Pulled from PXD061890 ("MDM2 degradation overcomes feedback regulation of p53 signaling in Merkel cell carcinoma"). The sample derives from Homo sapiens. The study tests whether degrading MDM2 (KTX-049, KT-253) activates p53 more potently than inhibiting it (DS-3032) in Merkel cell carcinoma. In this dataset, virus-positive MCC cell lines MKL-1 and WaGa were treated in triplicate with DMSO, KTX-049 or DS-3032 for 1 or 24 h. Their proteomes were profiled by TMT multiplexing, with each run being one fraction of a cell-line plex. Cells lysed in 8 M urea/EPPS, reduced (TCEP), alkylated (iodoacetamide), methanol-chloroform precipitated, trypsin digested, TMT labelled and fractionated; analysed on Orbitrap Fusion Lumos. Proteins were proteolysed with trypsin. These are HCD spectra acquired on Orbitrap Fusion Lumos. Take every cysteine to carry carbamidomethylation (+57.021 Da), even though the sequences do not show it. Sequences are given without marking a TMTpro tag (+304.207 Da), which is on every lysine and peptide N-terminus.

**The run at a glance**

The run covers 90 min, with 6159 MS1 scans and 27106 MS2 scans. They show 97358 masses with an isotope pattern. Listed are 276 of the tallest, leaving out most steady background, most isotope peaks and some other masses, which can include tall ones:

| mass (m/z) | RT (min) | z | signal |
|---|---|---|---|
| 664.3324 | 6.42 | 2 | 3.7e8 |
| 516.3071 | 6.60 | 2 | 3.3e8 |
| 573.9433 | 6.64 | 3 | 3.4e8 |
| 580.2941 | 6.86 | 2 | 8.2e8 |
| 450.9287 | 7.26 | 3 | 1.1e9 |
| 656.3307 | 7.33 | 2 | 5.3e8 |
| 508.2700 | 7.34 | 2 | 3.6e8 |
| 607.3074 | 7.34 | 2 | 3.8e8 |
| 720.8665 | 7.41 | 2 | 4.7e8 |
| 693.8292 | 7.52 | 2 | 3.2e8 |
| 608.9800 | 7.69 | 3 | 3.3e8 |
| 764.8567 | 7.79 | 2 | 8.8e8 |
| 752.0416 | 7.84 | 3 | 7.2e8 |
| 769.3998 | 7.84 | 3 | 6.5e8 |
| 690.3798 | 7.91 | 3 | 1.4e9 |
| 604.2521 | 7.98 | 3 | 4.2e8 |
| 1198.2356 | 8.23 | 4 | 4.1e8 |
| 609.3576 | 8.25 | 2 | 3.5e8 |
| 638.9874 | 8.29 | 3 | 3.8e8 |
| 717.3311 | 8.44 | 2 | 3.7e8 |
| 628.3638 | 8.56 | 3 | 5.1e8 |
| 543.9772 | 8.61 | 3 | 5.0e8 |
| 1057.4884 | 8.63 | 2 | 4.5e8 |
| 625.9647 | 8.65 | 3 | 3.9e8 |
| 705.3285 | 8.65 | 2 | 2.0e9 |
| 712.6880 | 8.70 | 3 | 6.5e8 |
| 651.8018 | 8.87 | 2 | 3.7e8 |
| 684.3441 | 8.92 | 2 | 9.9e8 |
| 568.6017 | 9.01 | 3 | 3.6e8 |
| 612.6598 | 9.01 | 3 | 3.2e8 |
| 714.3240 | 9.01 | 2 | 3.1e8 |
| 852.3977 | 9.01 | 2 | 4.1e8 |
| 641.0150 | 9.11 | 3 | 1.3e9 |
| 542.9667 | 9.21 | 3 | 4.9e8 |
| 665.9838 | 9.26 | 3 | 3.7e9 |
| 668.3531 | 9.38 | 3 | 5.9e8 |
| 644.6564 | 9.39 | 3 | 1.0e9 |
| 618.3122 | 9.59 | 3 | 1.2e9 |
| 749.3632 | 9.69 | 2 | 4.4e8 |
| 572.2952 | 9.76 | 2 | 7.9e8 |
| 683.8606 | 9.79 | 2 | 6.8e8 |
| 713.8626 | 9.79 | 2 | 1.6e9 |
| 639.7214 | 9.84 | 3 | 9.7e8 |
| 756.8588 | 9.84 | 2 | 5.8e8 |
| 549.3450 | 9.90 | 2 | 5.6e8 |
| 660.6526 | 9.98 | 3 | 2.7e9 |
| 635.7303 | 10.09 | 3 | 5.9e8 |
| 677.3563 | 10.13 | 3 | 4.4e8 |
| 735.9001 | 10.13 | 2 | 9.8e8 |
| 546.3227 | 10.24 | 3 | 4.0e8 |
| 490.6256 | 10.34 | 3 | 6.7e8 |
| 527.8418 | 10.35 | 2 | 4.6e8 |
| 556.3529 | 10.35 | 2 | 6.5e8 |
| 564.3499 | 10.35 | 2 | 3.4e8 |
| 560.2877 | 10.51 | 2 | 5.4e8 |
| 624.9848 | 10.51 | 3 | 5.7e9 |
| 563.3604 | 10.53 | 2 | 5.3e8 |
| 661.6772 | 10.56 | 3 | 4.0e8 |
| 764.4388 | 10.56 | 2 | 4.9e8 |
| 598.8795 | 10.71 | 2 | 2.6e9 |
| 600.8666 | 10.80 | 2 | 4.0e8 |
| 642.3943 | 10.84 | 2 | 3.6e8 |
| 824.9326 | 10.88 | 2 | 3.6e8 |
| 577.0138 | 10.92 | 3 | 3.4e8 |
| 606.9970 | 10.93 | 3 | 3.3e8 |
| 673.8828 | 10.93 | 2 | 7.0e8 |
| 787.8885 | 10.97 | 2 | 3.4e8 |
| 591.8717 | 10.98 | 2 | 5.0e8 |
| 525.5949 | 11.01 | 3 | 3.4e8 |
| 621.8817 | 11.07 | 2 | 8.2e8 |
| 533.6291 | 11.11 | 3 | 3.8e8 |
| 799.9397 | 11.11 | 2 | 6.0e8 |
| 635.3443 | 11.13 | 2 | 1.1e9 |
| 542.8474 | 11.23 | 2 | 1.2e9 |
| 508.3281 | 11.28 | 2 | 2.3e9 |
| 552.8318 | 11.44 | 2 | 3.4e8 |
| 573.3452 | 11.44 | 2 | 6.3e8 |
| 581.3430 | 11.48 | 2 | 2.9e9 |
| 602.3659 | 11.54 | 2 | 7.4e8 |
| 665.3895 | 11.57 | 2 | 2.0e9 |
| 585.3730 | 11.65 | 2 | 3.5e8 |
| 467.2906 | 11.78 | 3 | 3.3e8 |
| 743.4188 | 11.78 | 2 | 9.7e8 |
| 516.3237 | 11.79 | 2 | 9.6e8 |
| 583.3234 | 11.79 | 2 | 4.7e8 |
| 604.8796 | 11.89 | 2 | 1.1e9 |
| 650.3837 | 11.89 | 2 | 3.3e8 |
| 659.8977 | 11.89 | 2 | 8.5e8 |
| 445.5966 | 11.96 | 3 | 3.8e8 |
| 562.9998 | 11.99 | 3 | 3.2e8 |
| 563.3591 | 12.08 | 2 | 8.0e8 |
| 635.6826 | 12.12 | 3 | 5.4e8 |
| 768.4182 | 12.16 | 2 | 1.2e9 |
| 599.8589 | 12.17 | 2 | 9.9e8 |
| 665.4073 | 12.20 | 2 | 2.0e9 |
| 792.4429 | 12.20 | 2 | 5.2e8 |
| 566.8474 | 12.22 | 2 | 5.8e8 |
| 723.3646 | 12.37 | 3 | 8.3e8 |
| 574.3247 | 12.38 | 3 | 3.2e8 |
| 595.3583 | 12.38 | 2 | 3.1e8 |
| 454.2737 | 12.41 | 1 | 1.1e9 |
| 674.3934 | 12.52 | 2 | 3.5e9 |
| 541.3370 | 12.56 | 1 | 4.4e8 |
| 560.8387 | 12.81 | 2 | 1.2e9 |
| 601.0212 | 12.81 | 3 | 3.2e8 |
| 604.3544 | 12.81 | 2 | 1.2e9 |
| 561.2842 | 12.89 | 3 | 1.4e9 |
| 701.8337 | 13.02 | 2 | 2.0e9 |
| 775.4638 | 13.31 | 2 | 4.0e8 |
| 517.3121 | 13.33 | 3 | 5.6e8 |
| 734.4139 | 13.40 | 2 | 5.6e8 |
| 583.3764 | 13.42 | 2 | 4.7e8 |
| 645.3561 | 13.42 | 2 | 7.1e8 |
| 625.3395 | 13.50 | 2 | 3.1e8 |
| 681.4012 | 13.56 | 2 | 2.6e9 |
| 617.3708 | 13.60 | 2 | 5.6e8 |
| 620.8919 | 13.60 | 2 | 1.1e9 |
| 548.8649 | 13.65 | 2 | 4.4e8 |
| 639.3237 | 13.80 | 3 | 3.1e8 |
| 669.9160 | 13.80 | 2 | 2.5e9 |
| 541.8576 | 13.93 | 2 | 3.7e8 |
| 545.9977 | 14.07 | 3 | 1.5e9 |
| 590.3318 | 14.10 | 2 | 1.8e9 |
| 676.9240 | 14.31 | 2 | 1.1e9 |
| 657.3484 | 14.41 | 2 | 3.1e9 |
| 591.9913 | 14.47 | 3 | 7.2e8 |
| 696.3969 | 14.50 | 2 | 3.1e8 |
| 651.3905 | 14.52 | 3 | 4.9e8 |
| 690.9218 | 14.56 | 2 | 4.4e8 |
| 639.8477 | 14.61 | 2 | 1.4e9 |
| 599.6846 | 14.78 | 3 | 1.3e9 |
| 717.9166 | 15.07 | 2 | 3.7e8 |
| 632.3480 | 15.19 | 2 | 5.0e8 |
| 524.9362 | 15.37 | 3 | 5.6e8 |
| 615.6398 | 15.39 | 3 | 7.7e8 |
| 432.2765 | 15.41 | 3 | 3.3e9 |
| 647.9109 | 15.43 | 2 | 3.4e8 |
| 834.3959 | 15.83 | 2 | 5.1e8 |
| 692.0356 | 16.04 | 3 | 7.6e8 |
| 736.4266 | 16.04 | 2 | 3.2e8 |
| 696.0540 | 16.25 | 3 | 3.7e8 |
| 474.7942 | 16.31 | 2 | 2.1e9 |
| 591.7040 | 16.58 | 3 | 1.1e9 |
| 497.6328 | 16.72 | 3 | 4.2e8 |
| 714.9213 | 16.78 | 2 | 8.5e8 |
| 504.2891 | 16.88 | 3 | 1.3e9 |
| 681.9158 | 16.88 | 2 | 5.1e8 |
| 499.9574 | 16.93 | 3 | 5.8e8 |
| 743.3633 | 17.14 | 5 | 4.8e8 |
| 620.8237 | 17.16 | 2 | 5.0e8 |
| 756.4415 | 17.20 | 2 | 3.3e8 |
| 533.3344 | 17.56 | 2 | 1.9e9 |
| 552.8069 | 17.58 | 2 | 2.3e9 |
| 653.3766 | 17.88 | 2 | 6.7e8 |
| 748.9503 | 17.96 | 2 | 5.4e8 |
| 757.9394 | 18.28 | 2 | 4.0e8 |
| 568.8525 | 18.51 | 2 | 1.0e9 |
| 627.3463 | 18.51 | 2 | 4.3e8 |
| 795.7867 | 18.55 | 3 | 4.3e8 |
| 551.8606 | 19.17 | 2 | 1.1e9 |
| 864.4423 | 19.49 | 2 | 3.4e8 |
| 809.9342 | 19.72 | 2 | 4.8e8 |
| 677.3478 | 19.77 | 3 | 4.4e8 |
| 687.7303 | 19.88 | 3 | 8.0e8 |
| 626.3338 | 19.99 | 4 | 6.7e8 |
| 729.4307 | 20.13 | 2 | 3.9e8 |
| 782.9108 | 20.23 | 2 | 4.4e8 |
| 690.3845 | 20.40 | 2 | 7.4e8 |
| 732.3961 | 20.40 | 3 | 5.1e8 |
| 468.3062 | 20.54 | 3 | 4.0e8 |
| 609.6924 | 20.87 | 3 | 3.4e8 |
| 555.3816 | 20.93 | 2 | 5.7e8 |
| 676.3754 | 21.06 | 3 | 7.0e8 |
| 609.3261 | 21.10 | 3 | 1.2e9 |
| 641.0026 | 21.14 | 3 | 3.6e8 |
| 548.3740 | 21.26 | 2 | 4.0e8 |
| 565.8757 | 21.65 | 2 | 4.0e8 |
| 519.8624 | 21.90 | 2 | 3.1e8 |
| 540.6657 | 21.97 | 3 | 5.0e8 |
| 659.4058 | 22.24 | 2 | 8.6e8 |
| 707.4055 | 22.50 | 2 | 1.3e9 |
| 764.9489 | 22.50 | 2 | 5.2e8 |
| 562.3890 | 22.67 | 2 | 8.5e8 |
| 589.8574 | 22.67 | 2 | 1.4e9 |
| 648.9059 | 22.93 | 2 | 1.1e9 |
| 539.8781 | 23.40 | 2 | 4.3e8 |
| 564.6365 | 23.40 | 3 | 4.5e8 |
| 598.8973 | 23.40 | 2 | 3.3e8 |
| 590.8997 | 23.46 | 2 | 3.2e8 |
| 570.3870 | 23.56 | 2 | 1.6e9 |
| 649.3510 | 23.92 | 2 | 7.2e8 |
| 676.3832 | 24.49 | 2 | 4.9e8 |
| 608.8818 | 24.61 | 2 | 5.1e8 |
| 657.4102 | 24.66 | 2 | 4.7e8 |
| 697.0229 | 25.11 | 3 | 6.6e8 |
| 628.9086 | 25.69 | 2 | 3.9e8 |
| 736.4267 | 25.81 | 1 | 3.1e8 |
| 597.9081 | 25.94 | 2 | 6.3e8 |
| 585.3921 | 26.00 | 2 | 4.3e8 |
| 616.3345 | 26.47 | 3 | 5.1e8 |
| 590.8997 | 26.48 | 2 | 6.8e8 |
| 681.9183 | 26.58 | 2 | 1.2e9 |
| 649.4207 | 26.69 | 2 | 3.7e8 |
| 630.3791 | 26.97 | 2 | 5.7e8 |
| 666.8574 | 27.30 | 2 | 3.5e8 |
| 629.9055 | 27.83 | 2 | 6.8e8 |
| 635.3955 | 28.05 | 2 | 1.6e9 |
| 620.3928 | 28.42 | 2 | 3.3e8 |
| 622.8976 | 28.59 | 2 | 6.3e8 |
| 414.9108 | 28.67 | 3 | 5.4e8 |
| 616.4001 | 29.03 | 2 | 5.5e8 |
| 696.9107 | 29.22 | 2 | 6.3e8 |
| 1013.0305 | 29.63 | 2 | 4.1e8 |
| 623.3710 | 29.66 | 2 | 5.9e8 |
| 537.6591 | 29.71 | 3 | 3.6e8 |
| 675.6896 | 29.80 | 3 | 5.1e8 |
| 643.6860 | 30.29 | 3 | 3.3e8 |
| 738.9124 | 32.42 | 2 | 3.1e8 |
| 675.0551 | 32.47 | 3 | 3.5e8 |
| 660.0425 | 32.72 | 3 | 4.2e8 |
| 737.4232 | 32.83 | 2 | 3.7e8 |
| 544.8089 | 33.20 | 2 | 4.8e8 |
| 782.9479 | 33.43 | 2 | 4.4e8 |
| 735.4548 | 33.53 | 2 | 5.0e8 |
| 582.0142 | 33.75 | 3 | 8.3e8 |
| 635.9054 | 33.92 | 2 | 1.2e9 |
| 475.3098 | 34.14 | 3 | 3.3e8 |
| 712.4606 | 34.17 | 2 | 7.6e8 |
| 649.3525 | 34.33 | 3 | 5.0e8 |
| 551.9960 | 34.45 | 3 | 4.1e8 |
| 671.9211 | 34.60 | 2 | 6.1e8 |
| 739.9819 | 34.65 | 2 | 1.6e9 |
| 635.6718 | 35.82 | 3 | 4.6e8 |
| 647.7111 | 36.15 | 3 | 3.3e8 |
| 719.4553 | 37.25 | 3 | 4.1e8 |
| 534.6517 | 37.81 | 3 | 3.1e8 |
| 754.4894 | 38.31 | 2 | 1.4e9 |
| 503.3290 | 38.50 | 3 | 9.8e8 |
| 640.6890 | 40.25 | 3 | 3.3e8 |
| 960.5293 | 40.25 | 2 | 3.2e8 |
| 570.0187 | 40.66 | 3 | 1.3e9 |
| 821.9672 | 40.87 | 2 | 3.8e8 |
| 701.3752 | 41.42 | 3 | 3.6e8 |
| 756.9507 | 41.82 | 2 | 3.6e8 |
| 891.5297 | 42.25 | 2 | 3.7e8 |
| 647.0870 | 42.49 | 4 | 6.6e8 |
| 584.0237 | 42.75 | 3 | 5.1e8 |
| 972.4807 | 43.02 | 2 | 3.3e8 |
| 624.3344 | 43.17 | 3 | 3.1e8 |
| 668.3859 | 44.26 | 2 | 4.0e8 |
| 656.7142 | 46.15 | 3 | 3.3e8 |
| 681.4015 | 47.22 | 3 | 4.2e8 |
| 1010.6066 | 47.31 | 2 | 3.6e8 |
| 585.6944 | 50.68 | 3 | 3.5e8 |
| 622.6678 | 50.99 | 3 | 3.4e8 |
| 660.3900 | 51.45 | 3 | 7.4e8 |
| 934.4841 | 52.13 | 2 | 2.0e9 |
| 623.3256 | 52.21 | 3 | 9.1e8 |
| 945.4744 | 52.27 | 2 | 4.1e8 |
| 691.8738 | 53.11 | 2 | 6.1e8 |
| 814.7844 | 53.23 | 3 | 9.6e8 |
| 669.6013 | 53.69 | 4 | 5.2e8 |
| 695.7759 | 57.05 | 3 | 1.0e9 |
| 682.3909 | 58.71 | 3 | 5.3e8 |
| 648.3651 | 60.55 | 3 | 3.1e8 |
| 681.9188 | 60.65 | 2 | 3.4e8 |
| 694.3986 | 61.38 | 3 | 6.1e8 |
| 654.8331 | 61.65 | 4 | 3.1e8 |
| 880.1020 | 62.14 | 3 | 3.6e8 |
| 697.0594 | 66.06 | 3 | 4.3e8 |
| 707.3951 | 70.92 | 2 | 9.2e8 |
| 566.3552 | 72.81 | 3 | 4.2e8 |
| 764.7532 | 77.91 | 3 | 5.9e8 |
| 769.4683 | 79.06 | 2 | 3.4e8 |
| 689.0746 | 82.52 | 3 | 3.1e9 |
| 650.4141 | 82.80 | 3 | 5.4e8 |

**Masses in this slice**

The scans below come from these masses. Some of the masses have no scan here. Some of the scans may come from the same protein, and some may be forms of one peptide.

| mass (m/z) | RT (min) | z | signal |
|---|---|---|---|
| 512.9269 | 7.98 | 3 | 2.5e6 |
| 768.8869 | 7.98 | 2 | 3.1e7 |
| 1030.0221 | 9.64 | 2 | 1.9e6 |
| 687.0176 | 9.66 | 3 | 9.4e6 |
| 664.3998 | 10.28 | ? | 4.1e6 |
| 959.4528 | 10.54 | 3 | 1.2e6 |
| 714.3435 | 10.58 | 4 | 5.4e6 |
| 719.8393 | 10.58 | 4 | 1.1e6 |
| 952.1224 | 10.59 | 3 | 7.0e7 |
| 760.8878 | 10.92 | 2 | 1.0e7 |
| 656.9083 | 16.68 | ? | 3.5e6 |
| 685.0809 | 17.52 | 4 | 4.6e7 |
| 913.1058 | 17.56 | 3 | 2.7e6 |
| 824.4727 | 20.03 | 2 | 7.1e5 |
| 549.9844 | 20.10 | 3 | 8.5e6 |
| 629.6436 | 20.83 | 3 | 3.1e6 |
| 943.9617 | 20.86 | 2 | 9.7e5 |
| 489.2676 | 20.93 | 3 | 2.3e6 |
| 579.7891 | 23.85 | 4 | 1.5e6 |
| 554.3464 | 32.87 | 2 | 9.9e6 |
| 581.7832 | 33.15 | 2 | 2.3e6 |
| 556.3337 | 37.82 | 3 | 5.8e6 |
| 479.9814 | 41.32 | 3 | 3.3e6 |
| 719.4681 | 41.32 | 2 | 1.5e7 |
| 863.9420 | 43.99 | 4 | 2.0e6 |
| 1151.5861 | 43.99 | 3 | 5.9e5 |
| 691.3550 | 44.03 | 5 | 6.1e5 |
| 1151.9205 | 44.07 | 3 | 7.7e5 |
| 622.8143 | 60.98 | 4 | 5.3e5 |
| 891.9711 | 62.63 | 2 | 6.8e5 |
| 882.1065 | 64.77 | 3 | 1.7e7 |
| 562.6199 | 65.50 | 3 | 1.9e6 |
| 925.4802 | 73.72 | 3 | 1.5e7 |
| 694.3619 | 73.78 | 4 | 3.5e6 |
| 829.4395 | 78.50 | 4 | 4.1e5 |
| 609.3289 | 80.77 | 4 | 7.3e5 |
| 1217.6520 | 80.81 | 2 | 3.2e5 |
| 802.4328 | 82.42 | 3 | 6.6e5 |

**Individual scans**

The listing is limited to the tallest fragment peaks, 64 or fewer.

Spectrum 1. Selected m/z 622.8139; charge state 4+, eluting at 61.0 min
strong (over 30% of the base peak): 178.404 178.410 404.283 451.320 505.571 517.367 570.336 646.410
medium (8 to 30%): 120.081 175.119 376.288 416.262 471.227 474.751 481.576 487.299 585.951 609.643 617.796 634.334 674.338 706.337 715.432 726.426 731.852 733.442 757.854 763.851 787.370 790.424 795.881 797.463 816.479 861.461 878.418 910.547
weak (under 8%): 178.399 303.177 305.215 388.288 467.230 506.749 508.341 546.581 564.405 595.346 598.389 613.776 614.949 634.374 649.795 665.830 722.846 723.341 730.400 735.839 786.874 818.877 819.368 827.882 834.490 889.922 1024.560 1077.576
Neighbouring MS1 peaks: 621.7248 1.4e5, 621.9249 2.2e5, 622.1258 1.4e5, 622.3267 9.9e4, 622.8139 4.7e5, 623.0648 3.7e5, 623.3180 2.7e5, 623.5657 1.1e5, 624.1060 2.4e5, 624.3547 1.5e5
Peaks accounted for:
175.119 y1
303.177 y2
416.262 y3
487.299 y4
634.334 y5
790.424 y7
861.461 y8
649.795 y12^2+
706.337 y13^2+
763.851 y14^2+
827.882 y15^2+
404.283 b1
517.367 b2
646.410 b3
733.442 b4
834.490 b5
1077.576 b7
570.336 y5-CH4SO
726.426 y7-CH4SO
797.463 y8-CH4SO
910.547 y9-CH4SO
617.796 y12-CH4SO^2+
674.338 y13-CH4SO^2+
731.852 y14-CH4SO^2+
795.881 y15-CH4SO^2+
818.877 y15-H2O^2+
819.368 y15-NH3^2+
715.432 b4-H2O
816.479 b5-H2O
376.288 a1
305.215 cleaved tag
Plausible peptides:
* VIESTQDLGNDLAGVM[+15.9949]ALQR with a calcium ion in place of two protons (+37.947 Da) (unlocalised) | 90%
Source protein: Spectrin beta chain, non-erythrocytic 1 (SPTBN1, Q01082)

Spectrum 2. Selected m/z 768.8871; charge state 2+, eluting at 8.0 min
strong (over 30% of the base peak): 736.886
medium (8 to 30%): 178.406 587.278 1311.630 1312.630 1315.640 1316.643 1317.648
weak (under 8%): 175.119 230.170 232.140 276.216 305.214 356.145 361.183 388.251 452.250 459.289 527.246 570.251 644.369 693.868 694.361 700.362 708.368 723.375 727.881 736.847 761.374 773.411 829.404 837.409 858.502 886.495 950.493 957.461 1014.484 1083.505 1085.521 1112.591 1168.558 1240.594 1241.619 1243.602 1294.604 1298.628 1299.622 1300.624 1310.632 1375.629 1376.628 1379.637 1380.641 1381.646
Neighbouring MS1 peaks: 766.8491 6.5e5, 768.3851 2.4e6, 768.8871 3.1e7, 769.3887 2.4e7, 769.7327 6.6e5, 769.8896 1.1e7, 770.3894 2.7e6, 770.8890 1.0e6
Peaks accounted for:
175.119 y1
232.140 y2
361.183 y3
587.278 y5
700.362 y6
829.404 y7
957.461 y8
1014.484 y9
1085.521 y10
452.250 b1
708.368 b4
837.409 b5
950.493 b6
570.251 y5-NH3
459.289 b2-CH4SO
644.369 b4-CH4SO
773.411 b5-CH4SO
886.495 b6-CH4SO
1112.591 b8-CH4SO
736.886 prec-CH4SO^2+
305.214 cleaved tag
Plausible peptides:
* M[+15.9949]AGQEIPEEGR | 99%
Source protein: WW domain-binding protein 11 (WBP11, Q9Y2W2)

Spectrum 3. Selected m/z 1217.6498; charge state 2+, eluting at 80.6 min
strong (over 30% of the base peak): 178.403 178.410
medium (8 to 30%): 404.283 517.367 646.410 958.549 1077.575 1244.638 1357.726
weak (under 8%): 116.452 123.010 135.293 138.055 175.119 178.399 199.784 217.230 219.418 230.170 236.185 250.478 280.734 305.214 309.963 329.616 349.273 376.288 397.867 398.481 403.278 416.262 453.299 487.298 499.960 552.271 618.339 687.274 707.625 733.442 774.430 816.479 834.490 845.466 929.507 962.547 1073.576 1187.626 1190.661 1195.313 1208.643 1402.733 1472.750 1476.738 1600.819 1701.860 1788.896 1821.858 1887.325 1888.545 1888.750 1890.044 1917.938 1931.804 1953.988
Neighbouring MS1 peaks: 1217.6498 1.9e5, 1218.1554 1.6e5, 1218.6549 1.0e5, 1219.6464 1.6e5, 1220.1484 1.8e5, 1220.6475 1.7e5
Relative to scan 1, this peptide measures about 53.94 Da lighter. Recurring here: scan 1's b2, b3, b4, b5, b7, y1, y3 and y4.
Peaks accounted for:
175.119 y1
416.262 y3
487.298 y4
618.339 y5
774.430 y7
845.466 y8
958.549 y9
1073.576 y10
1187.626 y11
1244.638 y12
1357.726 y13
1472.750 y14
1600.819 y15
1701.860 y16
1788.896 y17
1917.938 y18
404.283 b1
517.367 b2
646.410 b3
733.442 b4
834.490 b5
962.547 b6
1077.575 b7
1190.661 b8
1476.738 b11
816.479 b5-H2O
376.288 a1
1208.643 prec-H2O^2+
305.214 cleaved tag
Plausible peptides:
* VIESTQDLGNDLAGVMALQR | 99%
Source protein: Spectrin beta chain, non-erythrocytic 1 (SPTBN1, Q01082)

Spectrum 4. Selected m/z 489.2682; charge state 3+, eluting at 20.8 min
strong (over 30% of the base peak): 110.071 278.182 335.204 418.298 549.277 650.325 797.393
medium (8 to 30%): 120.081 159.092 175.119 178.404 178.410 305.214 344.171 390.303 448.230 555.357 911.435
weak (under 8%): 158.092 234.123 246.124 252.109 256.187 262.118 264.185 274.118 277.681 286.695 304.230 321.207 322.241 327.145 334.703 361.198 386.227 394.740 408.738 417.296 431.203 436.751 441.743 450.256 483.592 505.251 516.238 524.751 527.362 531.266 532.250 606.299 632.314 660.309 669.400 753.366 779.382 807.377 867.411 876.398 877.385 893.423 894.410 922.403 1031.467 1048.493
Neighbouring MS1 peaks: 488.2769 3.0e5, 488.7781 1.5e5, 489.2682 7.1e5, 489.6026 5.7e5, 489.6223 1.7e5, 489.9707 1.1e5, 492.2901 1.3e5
Peaks accounted for:
175.119 y1
361.198 y2
448.230 y3
549.277 y4
650.325 y5
797.393 y6
911.435 y7
1048.493 y8
524.751 y8^2+
418.298 b1
555.357 b2
278.182 b2^2+
669.400 b3
335.204 b3^2+
408.738 b4^2+
158.092 y1-NH3
344.171 y2-NH3
431.203 y3-NH3
531.266 y4-H2O
532.250 y4-NH3
632.314 y5-H2O
779.382 y6-H2O
893.423 y7-H2O
894.410 y7-NH3
1031.467 y8-NH3
516.238 y8-NH3^2+
450.256 b5-H2O^2+
390.303 a1
527.362 a2
483.592 prec-NH3^3+
234.123 internal NF-CO
246.124 internal SW-CO
252.109 internal HN
262.118 internal NF
274.118 internal SW
110.071 immonium H
120.081 immonium F
159.092 immonium W
305.214 cleaved tag
Plausible peptides:
* IHNFTTSWR | 99%
Source protein: Spectrin beta chain, non-erythrocytic 1 (SPTBN1, Q01082)

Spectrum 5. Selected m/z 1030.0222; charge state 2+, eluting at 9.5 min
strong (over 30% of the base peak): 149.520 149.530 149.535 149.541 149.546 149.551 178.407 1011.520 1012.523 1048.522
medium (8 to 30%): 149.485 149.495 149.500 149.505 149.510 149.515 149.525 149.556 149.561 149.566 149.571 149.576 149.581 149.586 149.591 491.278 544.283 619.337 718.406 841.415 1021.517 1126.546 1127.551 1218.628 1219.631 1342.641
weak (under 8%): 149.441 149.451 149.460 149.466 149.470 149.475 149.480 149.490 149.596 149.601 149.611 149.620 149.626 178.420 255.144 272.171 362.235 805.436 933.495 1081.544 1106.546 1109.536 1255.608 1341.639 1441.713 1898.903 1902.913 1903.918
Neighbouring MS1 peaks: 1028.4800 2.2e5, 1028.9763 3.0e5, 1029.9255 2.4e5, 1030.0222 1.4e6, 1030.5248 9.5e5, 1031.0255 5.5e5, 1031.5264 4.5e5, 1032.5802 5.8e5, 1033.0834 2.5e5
Peaks accounted for:
272.171 y2
544.283 y5
841.415 y8
1011.520 y10
1126.546 y11
1341.639 y13
362.235 b1
491.278 b2
619.337 b3
718.406 b4
805.436 b5
933.495 b6
1048.522 b7
1218.628 b9
255.144 y2-NH3
1021.517 prec-NH3^2+
1012.523 y10 isotope
1219.631 b9 isotope
Plausible peptides:
* GEQVSQN[+0.9840]GLPAEQGSPR | 99%
Source protein: Spectrin beta chain, non-erythrocytic 1 (SPTBN1, Q01082)

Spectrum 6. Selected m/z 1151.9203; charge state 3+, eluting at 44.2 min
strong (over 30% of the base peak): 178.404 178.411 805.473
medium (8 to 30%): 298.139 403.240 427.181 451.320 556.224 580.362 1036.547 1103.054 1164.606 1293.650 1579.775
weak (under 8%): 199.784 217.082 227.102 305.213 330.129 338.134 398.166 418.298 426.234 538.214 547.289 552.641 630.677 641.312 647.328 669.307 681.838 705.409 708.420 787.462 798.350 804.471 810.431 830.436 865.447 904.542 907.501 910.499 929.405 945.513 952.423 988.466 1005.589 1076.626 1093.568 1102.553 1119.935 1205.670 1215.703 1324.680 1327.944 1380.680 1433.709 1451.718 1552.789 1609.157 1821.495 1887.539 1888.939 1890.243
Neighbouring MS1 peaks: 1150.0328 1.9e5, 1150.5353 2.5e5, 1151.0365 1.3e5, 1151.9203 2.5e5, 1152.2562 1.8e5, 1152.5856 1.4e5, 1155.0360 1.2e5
Peaks accounted for:
451.320 y1
580.362 y2
708.420 y3
805.473 y4
403.240 y4^2+
904.542 y5
1005.589 y6
1076.626 y7
1205.670 y8
418.298 b1
705.409 b4
907.501 b6
1036.547 b7
1093.568 b8
1164.606 b9
1293.650 b10
1380.680 b11
1451.718 b12
1579.775 b13
787.462 y4-H2O
1433.709 b12-H2O
217.082 internal ES
227.102 internal PE
298.139 internal PEA
330.129 internal EAE
426.234 internal TVPQ
427.181 internal PEAE
556.224 internal PEAEE
669.307 internal PEAEEL
305.213 cleaved tag
Plausible peptides:
* IGTETTEGAESAQPEAEELEATVPQEK at M+1 | 99%
Source protein: Amphiphysin (AMPH, P49418)

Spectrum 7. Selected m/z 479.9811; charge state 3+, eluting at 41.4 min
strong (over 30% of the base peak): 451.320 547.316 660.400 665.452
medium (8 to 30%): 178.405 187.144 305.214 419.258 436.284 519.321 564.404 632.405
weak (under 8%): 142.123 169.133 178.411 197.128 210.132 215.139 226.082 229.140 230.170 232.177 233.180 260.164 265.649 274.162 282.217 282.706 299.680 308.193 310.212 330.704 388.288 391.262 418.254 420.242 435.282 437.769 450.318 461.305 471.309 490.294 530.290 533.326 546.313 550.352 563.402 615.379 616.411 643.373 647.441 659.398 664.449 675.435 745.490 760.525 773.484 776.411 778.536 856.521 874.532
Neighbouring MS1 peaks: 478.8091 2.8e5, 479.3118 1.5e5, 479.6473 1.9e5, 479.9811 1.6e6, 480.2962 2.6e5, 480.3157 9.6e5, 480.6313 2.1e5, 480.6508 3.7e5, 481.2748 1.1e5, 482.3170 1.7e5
Peaks accounted for:
451.320 y1
564.404 y2
282.706 y2^2+
665.452 y3
778.536 y4
419.258 b1
547.316 b2
660.400 b3
773.484 b4
874.532 b5
647.441 y3-H2O
760.525 y4-H2O
530.290 b2-NH3
643.373 b3-NH3
856.521 b5-H2O
391.262 a1
519.321 a2
632.405 a3
745.490 a4
187.144 internal LT-CO
197.128 internal LT-H2O
215.139 internal LT
305.214 cleaved tag
Plausible peptides:
* NQLLTLK | 99%
Source protein: Tubulin-specific chaperone E (TBCE, Q15813)

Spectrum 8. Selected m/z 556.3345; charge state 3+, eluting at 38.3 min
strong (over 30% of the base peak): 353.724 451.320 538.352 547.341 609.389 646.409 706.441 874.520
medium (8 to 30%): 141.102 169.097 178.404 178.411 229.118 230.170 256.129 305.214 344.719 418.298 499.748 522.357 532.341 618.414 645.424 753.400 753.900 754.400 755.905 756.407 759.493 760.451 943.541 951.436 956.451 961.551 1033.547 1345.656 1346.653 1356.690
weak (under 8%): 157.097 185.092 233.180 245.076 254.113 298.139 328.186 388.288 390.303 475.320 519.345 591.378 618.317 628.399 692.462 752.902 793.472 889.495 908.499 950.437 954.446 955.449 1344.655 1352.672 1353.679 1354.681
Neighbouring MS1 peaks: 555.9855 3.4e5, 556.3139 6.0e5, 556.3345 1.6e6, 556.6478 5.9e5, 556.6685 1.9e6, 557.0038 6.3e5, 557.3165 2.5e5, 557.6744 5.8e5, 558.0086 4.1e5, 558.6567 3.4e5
Peaks accounted for:
451.320 y1
538.352 y2
609.389 y3
706.441 y4
353.724 y4^2+
793.472 y5
908.499 y6
418.298 b1
547.341 b2
646.409 b3
759.493 b4
874.520 b5
961.551 b6
591.378 y3-H2O
344.719 y4-H2O^2+
628.399 b3-H2O
943.541 b6-H2O
390.303 a1
519.345 a2
618.414 a3
141.102 internal PA-CO
157.097 internal SP-CO
169.097 internal PA
185.092 internal SP
229.118 internal EV
256.129 internal SPA
328.186 internal VLD
305.214 cleaved tag
Plausible peptides:
* IEVLDSPASK | 99%
Source protein: NOP protein chaperone 1 (NOPCHAP1, Q8N5I9)

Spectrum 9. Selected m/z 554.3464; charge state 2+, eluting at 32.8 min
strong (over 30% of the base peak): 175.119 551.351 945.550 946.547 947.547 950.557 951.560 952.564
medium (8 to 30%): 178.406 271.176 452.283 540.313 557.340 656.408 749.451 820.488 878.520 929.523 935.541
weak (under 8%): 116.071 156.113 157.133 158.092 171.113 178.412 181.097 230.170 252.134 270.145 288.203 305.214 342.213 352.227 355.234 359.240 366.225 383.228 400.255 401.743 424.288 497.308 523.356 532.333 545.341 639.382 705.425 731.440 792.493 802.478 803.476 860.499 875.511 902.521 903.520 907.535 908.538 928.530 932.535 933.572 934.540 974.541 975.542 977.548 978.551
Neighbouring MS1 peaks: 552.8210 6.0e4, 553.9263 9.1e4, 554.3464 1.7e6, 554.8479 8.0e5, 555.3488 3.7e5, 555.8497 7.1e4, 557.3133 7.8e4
Peaks accounted for:
175.119 y1
288.203 y2
359.240 y3
557.340 y5
656.408 y6
452.283 b1
551.351 b2
749.451 b4
820.488 b5
933.572 b6
158.092 y1-NH3
271.176 y2-NH3
342.213 y3-NH3
540.313 y5-NH3
639.382 y6-NH3
731.440 b4-H2O
802.478 b5-H2O
424.288 a1
523.356 a2
792.493 a5
545.341 prec-H2O^2+
252.134 internal PTA-H2O
270.145 internal PTA
383.228 internal PTAL
305.214 cleaved tag
Plausible peptides:
* FVPTALR | 99%
Source protein: WW domain-binding protein 11 (WBP11, Q9Y2W2) (or a close relative)

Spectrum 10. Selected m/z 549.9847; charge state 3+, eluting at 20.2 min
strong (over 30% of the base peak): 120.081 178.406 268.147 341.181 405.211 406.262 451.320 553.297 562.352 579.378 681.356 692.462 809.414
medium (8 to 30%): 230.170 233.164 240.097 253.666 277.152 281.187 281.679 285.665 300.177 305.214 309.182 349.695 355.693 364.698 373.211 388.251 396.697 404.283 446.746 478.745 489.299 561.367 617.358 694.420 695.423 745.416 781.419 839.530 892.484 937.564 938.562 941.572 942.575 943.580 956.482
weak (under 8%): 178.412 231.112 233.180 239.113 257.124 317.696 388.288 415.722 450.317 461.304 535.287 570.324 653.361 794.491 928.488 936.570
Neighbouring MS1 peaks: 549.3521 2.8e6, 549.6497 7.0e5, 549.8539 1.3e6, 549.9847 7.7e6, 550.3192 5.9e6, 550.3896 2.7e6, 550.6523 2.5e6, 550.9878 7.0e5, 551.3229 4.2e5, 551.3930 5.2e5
Peaks accounted for:
451.320 y1
579.378 y2
692.462 y3
839.530 y4
406.262 b1
553.297 b2
681.356 b3
809.414 b4
956.482 b5
561.367 y2-H2O
562.352 y2-NH3
281.679 y2-NH3^2+
489.299 b2-CH4SO
535.287 b2-H2O
617.358 b3-CH4SO
745.416 b4-CH4SO
892.484 b5-CH4SO
653.361 a3
781.419 a4
928.488 a5
257.124 internal QQ
120.081 immonium F
305.214 cleaved tag
Plausible peptides:
* TM[+15.9949]QQFLQK | 99%
Source protein: Protein FAM50A (FAM50A, Q14320)

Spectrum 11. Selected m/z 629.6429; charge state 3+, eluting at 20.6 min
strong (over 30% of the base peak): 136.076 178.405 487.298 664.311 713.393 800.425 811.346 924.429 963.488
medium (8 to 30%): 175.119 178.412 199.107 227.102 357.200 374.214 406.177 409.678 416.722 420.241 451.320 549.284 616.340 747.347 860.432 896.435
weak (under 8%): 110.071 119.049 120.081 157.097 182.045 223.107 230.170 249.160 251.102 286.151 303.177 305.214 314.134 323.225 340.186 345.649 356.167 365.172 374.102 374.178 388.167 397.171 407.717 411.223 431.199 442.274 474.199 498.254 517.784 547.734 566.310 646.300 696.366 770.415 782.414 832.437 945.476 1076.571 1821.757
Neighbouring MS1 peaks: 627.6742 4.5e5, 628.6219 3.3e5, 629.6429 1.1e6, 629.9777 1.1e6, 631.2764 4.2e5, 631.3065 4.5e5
Peaks accounted for:
175.119 y1
303.177 y2
374.214 y3
487.298 y4
616.340 y5
713.393 y6
357.200 y6^2+
800.425 y7
963.488 y8
1076.571 y9
420.241 b1
549.284 b2
664.311 b3
811.346 b4
924.429 b5
286.151 y2-NH3
696.366 y6-NH3
782.414 y7-H2O
945.476 y8-H2O
646.300 b3-H2O
747.347 b4-CH4SO
860.432 b5-CH4SO
896.435 a5
199.107 internal PE-CO
223.107 internal YS-CO
227.102 internal PE
251.102 internal YS
314.134 internal SPE
340.186 internal PEL
411.223 internal PELA
136.076 immonium Y
305.214 cleaved tag
Plausible peptides:
* DEDM[+15.9949]LYSPELAQR | 99%
Source protein: WW domain-binding protein 11 (WBP11, Q9Y2W2)

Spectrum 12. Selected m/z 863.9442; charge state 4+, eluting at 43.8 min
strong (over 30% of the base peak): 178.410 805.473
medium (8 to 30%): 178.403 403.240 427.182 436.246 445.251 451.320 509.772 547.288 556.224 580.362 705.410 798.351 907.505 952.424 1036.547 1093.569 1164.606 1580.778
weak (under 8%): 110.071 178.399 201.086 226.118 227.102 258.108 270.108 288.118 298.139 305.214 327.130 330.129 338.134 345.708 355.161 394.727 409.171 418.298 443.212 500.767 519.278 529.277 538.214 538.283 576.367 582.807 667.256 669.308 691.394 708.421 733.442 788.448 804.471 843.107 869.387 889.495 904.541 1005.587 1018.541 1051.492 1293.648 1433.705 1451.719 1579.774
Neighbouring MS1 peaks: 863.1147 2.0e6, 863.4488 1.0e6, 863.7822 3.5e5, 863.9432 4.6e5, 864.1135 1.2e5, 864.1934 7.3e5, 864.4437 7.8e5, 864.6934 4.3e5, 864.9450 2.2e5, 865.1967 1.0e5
Peaks accounted for:
451.320 y1
580.362 y2
708.421 y3
805.473 y4
403.240 y4^2+
904.541 y5
1005.587 y6
418.298 b1
576.367 b3
705.410 b4
907.505 b6
1036.547 b7
1093.569 b8
1164.606 b9
1293.648 b10
1451.719 b12
1579.774 b13
691.394 y3-NH3
345.708 y3-H2O^2+
394.727 y4-NH3^2+
788.448 b5-H2O
889.495 b6-H2O
1018.541 b7-H2O
1433.705 b12-H2O
201.086 internal AE
226.118 internal QP
227.102 internal PE
258.108 internal QE
270.108 internal GTE-H2O
288.118 internal GTE
298.139 internal PEA
330.129 internal EAE
355.161 internal QPE
427.182 internal PEAE
443.212 internal AEEL
556.224 internal PEAEE
669.308 internal PEAEEL
305.214 cleaved tag
1580.778 b13 isotope
Plausible peptides:
* IGTETTEGAESAQPEAEELEATVPQEK | 99%
Source protein: Amphiphysin (AMPH, P49418)

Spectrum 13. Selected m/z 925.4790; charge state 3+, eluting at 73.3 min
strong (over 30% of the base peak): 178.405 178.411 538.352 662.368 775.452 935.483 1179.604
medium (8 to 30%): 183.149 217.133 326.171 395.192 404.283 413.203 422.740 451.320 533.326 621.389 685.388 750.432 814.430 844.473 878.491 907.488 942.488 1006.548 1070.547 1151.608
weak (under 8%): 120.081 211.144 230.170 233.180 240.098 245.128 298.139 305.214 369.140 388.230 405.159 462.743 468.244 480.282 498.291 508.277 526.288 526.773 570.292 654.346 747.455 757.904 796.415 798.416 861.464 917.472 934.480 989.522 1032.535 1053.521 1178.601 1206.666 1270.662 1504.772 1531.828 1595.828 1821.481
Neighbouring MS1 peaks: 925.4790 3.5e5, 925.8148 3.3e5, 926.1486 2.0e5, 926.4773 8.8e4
Peaks accounted for:
451.320 y1
538.352 y2
685.388 y3
814.430 y4
942.488 y5
1070.547 y6
1270.662 y8
1595.828 y11
798.416 y11^2+
404.283 b1
533.326 b2
662.368 b3
775.452 b4
935.483 b5
1032.535 b6
1179.604 b7
1504.772 b10
621.389 y3-CH4SO
750.432 y4-CH4SO
796.415 y4-H2O
878.491 y5-CH4SO
462.743 y5-H2O^2+
1006.548 y6-CH4SO
1053.521 y6-NH3
526.773 y6-H2O^2+
1206.666 y8-CH4SO
1531.828 y11-CH4SO
917.472 b5-H2O
747.455 a4
907.488 a5
1151.608 a7
183.149 internal PL-CO
211.144 internal PL
217.133 internal PF-CO
245.128 internal PF
326.171 internal PLD
405.159 internal CPF
413.203 internal PLDS
526.288 internal PLDSL
570.292 internal PFPLD
654.346 internal PLDSLQ
120.081 immonium F
305.214 cleaved tag
Plausible peptides:
* VEELCPFPLDSLQQEM[+15.9949]SK | 99%
Source protein: 2-oxoadipate dehydrogenase complex component E1 (DHTKD1, Q96HY7)

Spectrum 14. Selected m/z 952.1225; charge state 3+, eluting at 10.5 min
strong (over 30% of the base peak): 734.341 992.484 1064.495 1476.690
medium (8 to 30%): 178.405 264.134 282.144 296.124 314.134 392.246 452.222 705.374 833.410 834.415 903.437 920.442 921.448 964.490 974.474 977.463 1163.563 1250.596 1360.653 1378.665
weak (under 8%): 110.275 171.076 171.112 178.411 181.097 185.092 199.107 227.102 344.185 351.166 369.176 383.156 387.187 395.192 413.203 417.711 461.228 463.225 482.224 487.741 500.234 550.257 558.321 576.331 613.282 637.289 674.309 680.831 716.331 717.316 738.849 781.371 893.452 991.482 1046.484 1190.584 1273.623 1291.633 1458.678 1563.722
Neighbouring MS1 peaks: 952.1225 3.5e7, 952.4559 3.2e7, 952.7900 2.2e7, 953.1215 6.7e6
Peaks accounted for:
463.225 y5
550.257 y6
637.289 y7
734.341 y8
833.410 y9
920.442 y10
977.463 y11
1064.495 y12
1163.563 y13
1250.596 y14
1476.690 y16
738.849 y16^2+
1563.722 y17
392.246 b1
576.331 b3
705.374 b4
834.415 b5
921.448 b6
992.484 b7
1190.584 b9
1291.633 b10
1378.665 b11
716.331 y8-H2O
717.316 y8-NH3
1046.484 y12-H2O
1458.678 y16-H2O
558.321 b3-H2O
903.437 b6-H2O
974.474 b7-H2O
1273.623 b10-H2O
1360.653 b11-H2O
893.452 a6
964.490 a7
171.112 internal PT-CO
181.097 internal PT-H2O
185.092 internal PS
199.107 internal PT
227.102 internal PE
296.124 internal PSE-H2O
314.134 internal PSE
387.187 internal PTTS
413.203 internal PESV
500.234 internal PESVS
613.282 internal PTTSPE
Plausible peptides:
* SPSEESAPTTSPESVSGSVPSSGSSGR | 99%
Source protein: UV excision repair protein RAD23 homolog A (RAD23A, P54725)

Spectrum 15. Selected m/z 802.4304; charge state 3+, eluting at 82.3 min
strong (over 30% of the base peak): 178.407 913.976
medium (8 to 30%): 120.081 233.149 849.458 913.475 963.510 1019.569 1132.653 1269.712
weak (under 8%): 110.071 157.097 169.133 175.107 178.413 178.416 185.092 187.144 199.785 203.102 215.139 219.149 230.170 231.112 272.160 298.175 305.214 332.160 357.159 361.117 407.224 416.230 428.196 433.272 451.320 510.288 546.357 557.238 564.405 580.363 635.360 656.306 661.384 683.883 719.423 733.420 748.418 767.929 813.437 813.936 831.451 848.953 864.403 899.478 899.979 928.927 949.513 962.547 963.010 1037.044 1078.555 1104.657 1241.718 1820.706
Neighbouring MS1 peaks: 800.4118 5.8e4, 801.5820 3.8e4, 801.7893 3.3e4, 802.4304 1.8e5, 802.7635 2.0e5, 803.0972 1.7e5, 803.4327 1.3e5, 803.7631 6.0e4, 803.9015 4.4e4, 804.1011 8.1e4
Peaks accounted for:
233.149 y2
433.272 b1
546.357 b2
661.384 b3
748.418 b4
849.458 b5
962.547 b6
1019.569 b7
1132.653 b8
1269.712 b9
635.360 b9^2+
683.883 b10^2+
733.420 b11^2+
813.437 b12^2+
848.953 b13^2+
913.475 b14^2+
963.010 b15^2+
215.139 y2-H2O
831.451 b5-H2O
1078.555 b17-NH3^2+
1104.657 a8
1241.718 a9
272.160 internal TIG
357.159 internal PVC
361.117 internal CAE
428.196 internal PVCA
557.238 internal PVCAE
656.306 internal PVCAEV
110.071 immonium H
120.081 immonium F
305.214 cleaved tag
813.936 b12^2+ isotope
913.976 b14^2+ isotope
963.510 b15^2+ isotope
Plausible peptides:
* QLDSTIGIHPVCAEVFTTL | 99%
Source protein: Thioredoxin reductase 1, cytoplasmic (TXNRD1, Q16881)

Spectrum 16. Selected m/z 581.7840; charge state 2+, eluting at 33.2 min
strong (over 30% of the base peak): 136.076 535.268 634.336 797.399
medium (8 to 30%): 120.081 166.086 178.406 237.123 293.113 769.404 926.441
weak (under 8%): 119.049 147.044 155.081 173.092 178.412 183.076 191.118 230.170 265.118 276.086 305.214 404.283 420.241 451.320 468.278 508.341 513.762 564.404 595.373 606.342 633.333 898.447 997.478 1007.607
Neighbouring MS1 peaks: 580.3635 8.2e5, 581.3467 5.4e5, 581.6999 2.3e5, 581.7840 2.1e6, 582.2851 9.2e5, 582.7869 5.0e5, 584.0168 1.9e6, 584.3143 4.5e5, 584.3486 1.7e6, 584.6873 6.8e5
Peaks accounted for:
166.086 y1
237.123 y2
420.241 b1
535.268 b2
634.336 b3
797.399 b4
926.441 b5
997.478 b6
606.342 a3
769.404 a4
898.447 a5
265.118 internal YE-CO
293.113 internal YE
120.081 immonium F
136.076 immonium Y
305.214 cleaved tag
Plausible peptides:
* DDVYEAF | 99%
Source protein: WW domain-binding protein 11 (WBP11, Q9Y2W2)

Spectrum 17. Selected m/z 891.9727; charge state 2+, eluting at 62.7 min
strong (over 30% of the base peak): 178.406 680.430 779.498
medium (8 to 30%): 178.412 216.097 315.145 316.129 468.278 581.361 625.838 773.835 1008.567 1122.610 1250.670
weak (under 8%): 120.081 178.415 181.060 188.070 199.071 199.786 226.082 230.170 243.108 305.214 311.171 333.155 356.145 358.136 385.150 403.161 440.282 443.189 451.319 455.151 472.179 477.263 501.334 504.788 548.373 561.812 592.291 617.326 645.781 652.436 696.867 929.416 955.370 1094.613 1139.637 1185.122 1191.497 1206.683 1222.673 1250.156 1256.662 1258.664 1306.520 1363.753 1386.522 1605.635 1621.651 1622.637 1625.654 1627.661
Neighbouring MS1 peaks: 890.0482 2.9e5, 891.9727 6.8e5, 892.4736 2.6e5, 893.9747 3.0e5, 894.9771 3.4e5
Peaks accounted for:
333.155 y2
468.278 b1
581.361 b2
680.430 b3
779.498 b4
1008.567 b6
1122.610 b7
1250.670 b8
1363.753 b9
315.145 y2-H2O
316.129 y2-NH3
403.161 y3-NH3
440.282 a1
652.436 a3
1094.613 a7
1222.673 a8
358.136 internal DNQ
443.189 internal VNDN
472.179 internal NDNQ
305.214 cleaved tag
Plausible peptides:
* YLVVNDNQISQW | 99%
Source protein: Tubulin-specific chaperone E (TBCE, Q15813)

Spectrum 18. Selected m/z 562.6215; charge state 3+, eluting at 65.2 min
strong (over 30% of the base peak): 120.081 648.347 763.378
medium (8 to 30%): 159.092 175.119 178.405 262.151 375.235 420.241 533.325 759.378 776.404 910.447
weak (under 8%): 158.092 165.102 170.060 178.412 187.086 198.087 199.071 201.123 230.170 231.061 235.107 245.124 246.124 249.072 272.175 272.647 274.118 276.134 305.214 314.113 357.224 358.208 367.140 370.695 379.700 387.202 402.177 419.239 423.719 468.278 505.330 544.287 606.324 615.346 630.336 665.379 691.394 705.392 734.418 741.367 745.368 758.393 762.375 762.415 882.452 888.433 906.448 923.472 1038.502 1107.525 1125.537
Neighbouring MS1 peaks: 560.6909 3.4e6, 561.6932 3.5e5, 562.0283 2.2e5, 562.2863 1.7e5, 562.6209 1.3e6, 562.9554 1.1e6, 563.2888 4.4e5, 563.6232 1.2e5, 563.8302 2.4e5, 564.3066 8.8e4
Peaks accounted for:
175.119 y1
262.151 y2
375.235 y3
776.404 y6
923.472 y7
420.241 b1
533.325 b2
648.347 b3
763.378 b4
910.447 b5
1038.502 b6
1125.537 b7
158.092 y1-NH3
245.124 y2-NH3
357.224 y3-H2O
358.208 y3-NH3
544.287 y4-NH3
272.647 y4-NH3^2+
758.393 y6-H2O
759.378 y6-NH3
379.700 y6-H2O^2+
906.448 y7-NH3
630.336 b3-H2O
745.368 b4-H2O
1107.525 b7-H2O
505.330 a2
882.452 a5
201.123 internal LS
231.061 internal DD
246.124 internal SW-CO
274.118 internal SW
276.134 internal FQ
387.202 internal SWL
402.177 internal QSW
120.081 immonium F
159.092 immonium W
305.214 cleaved tag
Plausible peptides:
* DLDDFQSWLSR | 99%
Source protein: Spectrin beta chain, non-erythrocytic 1 (SPTBN1, Q01082)

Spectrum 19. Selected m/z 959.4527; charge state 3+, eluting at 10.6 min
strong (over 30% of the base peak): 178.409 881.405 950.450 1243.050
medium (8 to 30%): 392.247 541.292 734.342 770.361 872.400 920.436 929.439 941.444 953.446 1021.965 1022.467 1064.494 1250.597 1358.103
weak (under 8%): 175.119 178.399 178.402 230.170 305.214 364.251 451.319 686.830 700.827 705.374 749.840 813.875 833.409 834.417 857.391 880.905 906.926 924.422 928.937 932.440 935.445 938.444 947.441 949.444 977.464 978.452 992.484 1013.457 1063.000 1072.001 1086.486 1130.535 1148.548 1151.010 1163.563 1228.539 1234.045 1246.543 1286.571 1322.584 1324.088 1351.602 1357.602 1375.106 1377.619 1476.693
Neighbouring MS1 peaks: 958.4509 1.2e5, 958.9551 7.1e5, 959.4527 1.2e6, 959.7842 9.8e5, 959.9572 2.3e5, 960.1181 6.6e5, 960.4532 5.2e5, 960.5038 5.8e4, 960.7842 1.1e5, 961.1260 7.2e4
Against scan 14, the neutral mass is about 21.99 Da heavier. Shared peaks include that scan's b7, y8, y9, y10, y11, y12, y13 and y14. Moved by the same mass, divided by the ion's charge: scan 14's y16^2+ to 749.840.
Peaks accounted for:
175.119 y1
734.342 y8
833.409 y9
920.436 y10
977.464 y11
1064.494 y12
1163.563 y13
1250.597 y14
749.840 y16^2+
978.452 y21^2+
1021.965 y22^2+
1086.486 y23^2+
1151.010 y24^2+
1243.050 y26^2+
392.247 b1
705.374 b4
834.417 b5
992.484 b7
1013.457 y22-NH3^2+
1234.045 y26-H2O^2+
364.251 a1
953.446 prec-H2O^3+
305.214 cleaved tag
1022.467 y22^2+ isotope
Plausible peptides:
* SPSEESAPTTSPESVSGSVPSSGSSGR plus a sodium ion in place of a proton (+21.982 Da), site not determined | 90%
Source protein: UV excision repair protein RAD23 homolog A (RAD23A, P54725)

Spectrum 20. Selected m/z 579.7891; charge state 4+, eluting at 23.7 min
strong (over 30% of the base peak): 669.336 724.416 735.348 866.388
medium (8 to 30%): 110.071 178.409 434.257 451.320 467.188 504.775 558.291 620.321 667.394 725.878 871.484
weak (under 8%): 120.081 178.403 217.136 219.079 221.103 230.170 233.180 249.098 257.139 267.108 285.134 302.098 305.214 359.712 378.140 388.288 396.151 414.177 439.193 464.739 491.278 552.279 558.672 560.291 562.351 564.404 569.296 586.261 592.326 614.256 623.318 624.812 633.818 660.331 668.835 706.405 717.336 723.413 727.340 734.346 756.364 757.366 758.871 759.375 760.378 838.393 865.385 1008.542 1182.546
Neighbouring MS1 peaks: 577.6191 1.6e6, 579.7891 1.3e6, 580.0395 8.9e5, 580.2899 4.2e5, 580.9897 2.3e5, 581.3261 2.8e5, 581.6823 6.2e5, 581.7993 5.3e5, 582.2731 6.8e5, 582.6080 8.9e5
Peaks accounted for:
451.320 y1
667.394 y3
724.416 y4
871.484 y5
1008.542 y6
504.775 y6^2+
569.296 y7^2+
633.818 y8^2+
669.336 y9^2+
725.878 y10^2+
434.257 b1
491.278 b2
620.321 b3
735.348 b4
866.388 b5
562.351 y2-H2O
706.405 y4-H2O
560.291 y7-H2O^2+
624.812 y8-H2O^2+
660.331 y9-H2O^2+
717.336 b4-H2O
592.326 a3
838.393 a5
249.098 internal EH-H2O
257.139 internal HF-CO
267.108 internal EH
285.134 internal HF
302.098 internal GED
378.140 internal EEH-H2O
396.151 internal EEH
414.177 internal EHF
467.188 internal AEEH
110.071 immonium H
120.081 immonium F
305.214 cleaved tag
Plausible peptides:
* EGEDMIAEEHFGSEK | 99%
Source protein: Spectrin beta chain, non-erythrocytic 1 (SPTBN1, Q01082)

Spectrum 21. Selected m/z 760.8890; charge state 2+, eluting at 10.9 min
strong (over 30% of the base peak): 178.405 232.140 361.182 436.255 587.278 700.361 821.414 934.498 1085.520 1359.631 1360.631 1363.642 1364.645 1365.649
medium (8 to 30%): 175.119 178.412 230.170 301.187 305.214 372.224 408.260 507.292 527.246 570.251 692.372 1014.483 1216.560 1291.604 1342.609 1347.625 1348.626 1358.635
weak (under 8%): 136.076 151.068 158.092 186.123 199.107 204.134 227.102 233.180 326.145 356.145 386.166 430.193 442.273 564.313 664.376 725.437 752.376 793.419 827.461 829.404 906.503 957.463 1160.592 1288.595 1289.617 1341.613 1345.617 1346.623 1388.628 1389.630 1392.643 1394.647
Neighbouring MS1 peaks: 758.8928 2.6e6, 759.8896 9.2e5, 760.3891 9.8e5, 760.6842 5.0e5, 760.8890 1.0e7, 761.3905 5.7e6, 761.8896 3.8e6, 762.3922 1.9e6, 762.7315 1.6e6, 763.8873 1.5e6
Relative to scan 2, this peptide measures about 16.00 Da lighter. Shared peaks include scan 2's y2, y3, y5, y6, y7, y8, y9 and y10. Moved by the same mass: that scan's b1 to 436.255, b4 to 692.372, b5 to 821.414, b6 to 934.498.
Peaks accounted for:
175.119 y1
232.140 y2
361.182 y3
587.278 y5
700.361 y6
829.404 y7
957.463 y8
1014.483 y9
1085.520 y10
436.255 b1
507.292 b2
564.313 b3
692.372 b4
821.414 b5
934.498 b6
1160.592 b8
158.092 y1-NH3
570.251 y5-NH3
408.260 a1
664.376 a4
793.419 a5
906.503 a6
752.376 prec-NH3^2+
356.145 internal PEE
386.166 internal AGQE
305.214 cleaved tag
Plausible peptides:
* MAGQEIPEEGR | 99%
Source protein: WW domain-binding protein 11 (WBP11, Q9Y2W2)

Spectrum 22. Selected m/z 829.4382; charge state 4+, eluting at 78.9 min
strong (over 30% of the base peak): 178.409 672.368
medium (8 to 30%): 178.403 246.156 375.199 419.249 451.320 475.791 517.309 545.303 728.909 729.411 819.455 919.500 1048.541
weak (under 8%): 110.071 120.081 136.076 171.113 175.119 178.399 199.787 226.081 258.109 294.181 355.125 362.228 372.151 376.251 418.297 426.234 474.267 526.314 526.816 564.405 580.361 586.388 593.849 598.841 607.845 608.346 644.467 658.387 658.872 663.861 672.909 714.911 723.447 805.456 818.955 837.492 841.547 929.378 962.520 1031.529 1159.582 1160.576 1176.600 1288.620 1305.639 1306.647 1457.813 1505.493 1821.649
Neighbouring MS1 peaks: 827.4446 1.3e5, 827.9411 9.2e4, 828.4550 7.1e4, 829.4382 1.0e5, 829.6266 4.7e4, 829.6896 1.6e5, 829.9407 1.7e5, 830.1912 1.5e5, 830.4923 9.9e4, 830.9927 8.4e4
Peaks accounted for:
175.119 y1
246.156 y2
375.199 y3
474.267 y4
545.303 y5
658.387 y6
805.456 y7
919.500 y8
1048.541 y9
1176.600 y10
1305.639 y11
376.251 b1
586.388 b3
723.447 b4
362.228 b4^2+
837.492 b5
419.249 b5^2+
475.791 b6^2+
526.314 b7^2+
607.845 b8^2+
672.368 b9^2+
728.909 b10^2+
1159.582 y10-NH3
1288.620 y11-NH3
517.309 b7-H2O^2+
598.841 b8-H2O^2+
663.861 b9-NH3^2+
818.955 b12-H2O^2+
171.113 internal AV
258.109 internal QE
372.151 internal NQE
426.234 internal PTLN
110.071 immonium H
120.081 immonium F
136.076 immonium Y
608.346 b8^2+ isotope
729.411 b10^2+ isotope
819.455 b12-H2O^2+ isotope
1306.647 y11 isotope
Plausible peptides:
* APLHNLTYELPTLNQEQENFLAVEAR | 99%
Source protein: Mis18-binding protein 1 (MIS18BP1, Q6P0N0)

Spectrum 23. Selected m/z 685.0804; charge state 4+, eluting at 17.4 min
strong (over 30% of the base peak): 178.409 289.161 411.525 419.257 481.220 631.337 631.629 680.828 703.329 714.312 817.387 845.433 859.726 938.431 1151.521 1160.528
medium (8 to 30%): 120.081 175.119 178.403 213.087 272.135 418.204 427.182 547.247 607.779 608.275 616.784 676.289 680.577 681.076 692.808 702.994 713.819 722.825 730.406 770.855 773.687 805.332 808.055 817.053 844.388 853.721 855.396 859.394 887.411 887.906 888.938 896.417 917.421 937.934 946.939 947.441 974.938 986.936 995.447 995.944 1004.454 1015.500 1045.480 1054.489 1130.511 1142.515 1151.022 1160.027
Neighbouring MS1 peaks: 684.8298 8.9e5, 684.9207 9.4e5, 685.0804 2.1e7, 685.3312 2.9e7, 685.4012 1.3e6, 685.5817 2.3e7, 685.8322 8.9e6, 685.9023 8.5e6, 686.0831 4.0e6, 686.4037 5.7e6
Peaks accounted for:
175.119 y1
289.161 y2
418.204 y3
547.247 y4
676.289 y5
805.332 y6
481.220 y7^2+
616.784 y9^2+
411.525 y9^3+
722.825 y11^2+
896.417 y14^2+
946.939 y15^2+
631.629 y15^3+
1004.454 y16^2+
702.994 y17^3+
1160.027 y19^2+
773.687 y19^3+
419.257 b1
631.337 b3
730.406 b4
845.433 b5
888.938 b13^2+
817.053 b18^3+
272.135 y2-NH3
607.779 y9-H2O^2+
608.275 y9-NH3^2+
713.819 y11-H2O^2+
714.312 y11-NH3^2+
770.855 y12-NH3^2+
844.388 y13-NH3^2+
887.411 y14-H2O^2+
887.906 y14-NH3^2+
937.934 y15-H2O^2+
938.431 y15-NH3^2+
995.447 y16-H2O^2+
995.944 y16-NH3^2+
1045.480 y17-NH3^2+
1151.022 y19-H2O^2+
1151.521 y19-NH3^2+
1015.500 b7-H2O
680.577 prec-H2O^4+
680.828 prec-NH3^4+
213.087 internal PD
427.182 internal PDVD
120.081 immonium F
681.076 prec-NH3^4+ isotope
703.329 y17^3+ isotope
817.387 b18^3+ isotope
947.441 y15^2+ isotope
1160.528 y19^2+ isotope
Plausible peptides:
* NPDVDTSFLPDRDREEEENR | 99%
Source protein: Protein FAM50A (FAM50A, Q14320) (or a close relative)

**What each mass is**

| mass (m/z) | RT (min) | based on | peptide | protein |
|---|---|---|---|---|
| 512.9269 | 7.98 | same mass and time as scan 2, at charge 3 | M[+15.9949]AGQEIPEEGR | WBP11 |
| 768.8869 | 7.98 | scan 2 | M[+15.9949]AGQEIPEEGR | WBP11 |
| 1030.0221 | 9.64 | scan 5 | GEQVSQN[+0.9840]GLPAEQGSPR | SPTBN1 |
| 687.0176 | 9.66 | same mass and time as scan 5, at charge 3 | GEQVSQN[+0.9840]GLPAEQGSPR | SPTBN1 |
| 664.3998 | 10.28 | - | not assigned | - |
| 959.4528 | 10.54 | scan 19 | SPSEESAPTTSPESVSGSVPSSGSSGR, carrying a sodium ion in place of a proton (+21.982 Da) at an undetermined site | RAD23A |
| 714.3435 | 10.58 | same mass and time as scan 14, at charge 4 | SPSEESAPTTSPESVSGSVPSSGSSGR | RAD23A |
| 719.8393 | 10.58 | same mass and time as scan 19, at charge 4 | SPSEESAPTTSPESVSGSVPSSGSSGR with a sodium ion in place of a proton (+21.982 Da); the site is not settled | RAD23A |
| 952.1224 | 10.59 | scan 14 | SPSEESAPTTSPESVSGSVPSSGSSGR | RAD23A |
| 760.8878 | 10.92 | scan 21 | MAGQEIPEEGR | WBP11 |
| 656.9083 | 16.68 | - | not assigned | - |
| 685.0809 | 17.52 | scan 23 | NPDVDTSFLPDRDREEEENR | FAM50A (or a close relative) |
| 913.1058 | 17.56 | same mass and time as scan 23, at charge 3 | NPDVDTSFLPDRDREEEENR | FAM50A (or a close relative) |
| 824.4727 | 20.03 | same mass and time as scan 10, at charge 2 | TM[+15.9949]QQFLQK | FAM50A |
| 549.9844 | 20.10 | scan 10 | TM[+15.9949]QQFLQK | FAM50A |
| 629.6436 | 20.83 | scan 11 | DEDM[+15.9949]LYSPELAQR | WBP11 |
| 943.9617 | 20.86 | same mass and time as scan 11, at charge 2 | DEDM[+15.9949]LYSPELAQR | WBP11 |
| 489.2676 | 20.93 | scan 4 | IHNFTTSWR | SPTBN1 |
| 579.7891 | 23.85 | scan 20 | EGEDMIAEEHFGSEK | SPTBN1 |
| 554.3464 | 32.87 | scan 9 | FVPTALR | WBP11 (or a close relative) |
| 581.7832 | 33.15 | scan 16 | DDVYEAF | WBP11 |
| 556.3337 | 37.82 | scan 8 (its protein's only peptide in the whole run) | IEVLDSPASK | NOPCHAP1 (rests on one peptide) |
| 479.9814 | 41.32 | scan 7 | NQLLTLK | TBCE |
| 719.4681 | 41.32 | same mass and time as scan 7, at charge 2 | NQLLTLK | TBCE |
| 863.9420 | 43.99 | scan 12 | IGTETTEGAESAQPEAEELEATVPQEK | AMPH |
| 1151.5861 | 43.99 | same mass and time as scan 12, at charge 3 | IGTETTEGAESAQPEAEELEATVPQEK | AMPH |
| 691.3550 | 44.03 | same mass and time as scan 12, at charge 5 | IGTETTEGAESAQPEAEELEATVPQEK | AMPH |
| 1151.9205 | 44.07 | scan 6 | IGTETTEGAESAQPEAEELEATVPQEK at M+1 | AMPH |
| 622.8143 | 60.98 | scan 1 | VIESTQDLGNDLAGVM[+15.9949]ALQR plus a calcium ion in place of two protons (+37.947 Da), site not determined | SPTBN1 |
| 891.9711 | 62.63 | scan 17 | YLVVNDNQISQW | TBCE |
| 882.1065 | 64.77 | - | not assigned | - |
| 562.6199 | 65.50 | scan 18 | DLDDFQSWLSR | SPTBN1 |
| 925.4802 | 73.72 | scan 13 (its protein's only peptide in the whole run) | VEELCPFPLDSLQQEM[+15.9949]SK | DHTKD1 (rests on one peptide) |
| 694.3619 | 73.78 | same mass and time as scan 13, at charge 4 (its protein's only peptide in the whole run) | VEELCPFPLDSLQQEM[+15.9949]SK | DHTKD1 (rests on one peptide) |
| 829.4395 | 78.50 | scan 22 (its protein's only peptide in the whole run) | APLHNLTYELPTLNQEQENFLAVEAR | MIS18BP1 (rests on one peptide) |
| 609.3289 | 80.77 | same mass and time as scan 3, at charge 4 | VIESTQDLGNDLAGVMALQR | SPTBN1 |
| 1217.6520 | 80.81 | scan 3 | VIESTQDLGNDLAGVMALQR | SPTBN1 |
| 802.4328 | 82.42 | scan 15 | QLDSTIGIHPVCAEVFTTL | TXNRD1 |

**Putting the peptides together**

- Scans 1, 3, 4, 5, 18 and 20: 5 peptides of Spectrin beta chain, non-erythrocytic 1 (SPTBN1, Q01082). These scans cover residues 195-203, 700-714, 977-996, 1070-1080 and 2124-2140 of its 2364 residues.
- Scans 2, 9, 11, 16 and 21: 4 peptides of WW domain-binding protein 11 (WBP11, Q9Y2W2). These scans cover residues 231-243, 337-347, 578-584 and 627-633 of its 641 residues. 1 of the peptides could also come from a close relative.
- Scans 7 and 17: 2 peptides of Tubulin-specific chaperone E (TBCE, Q15813). These scans cover residues 311-322 and 443-449 of its 527 residues.
- Scans 10 and 23: 2 peptides of Protein FAM50A (FAM50A, Q14320). These scans cover residues 159-178 and 222-229 of its 339 residues. 1 of the peptides could also come from a close relative.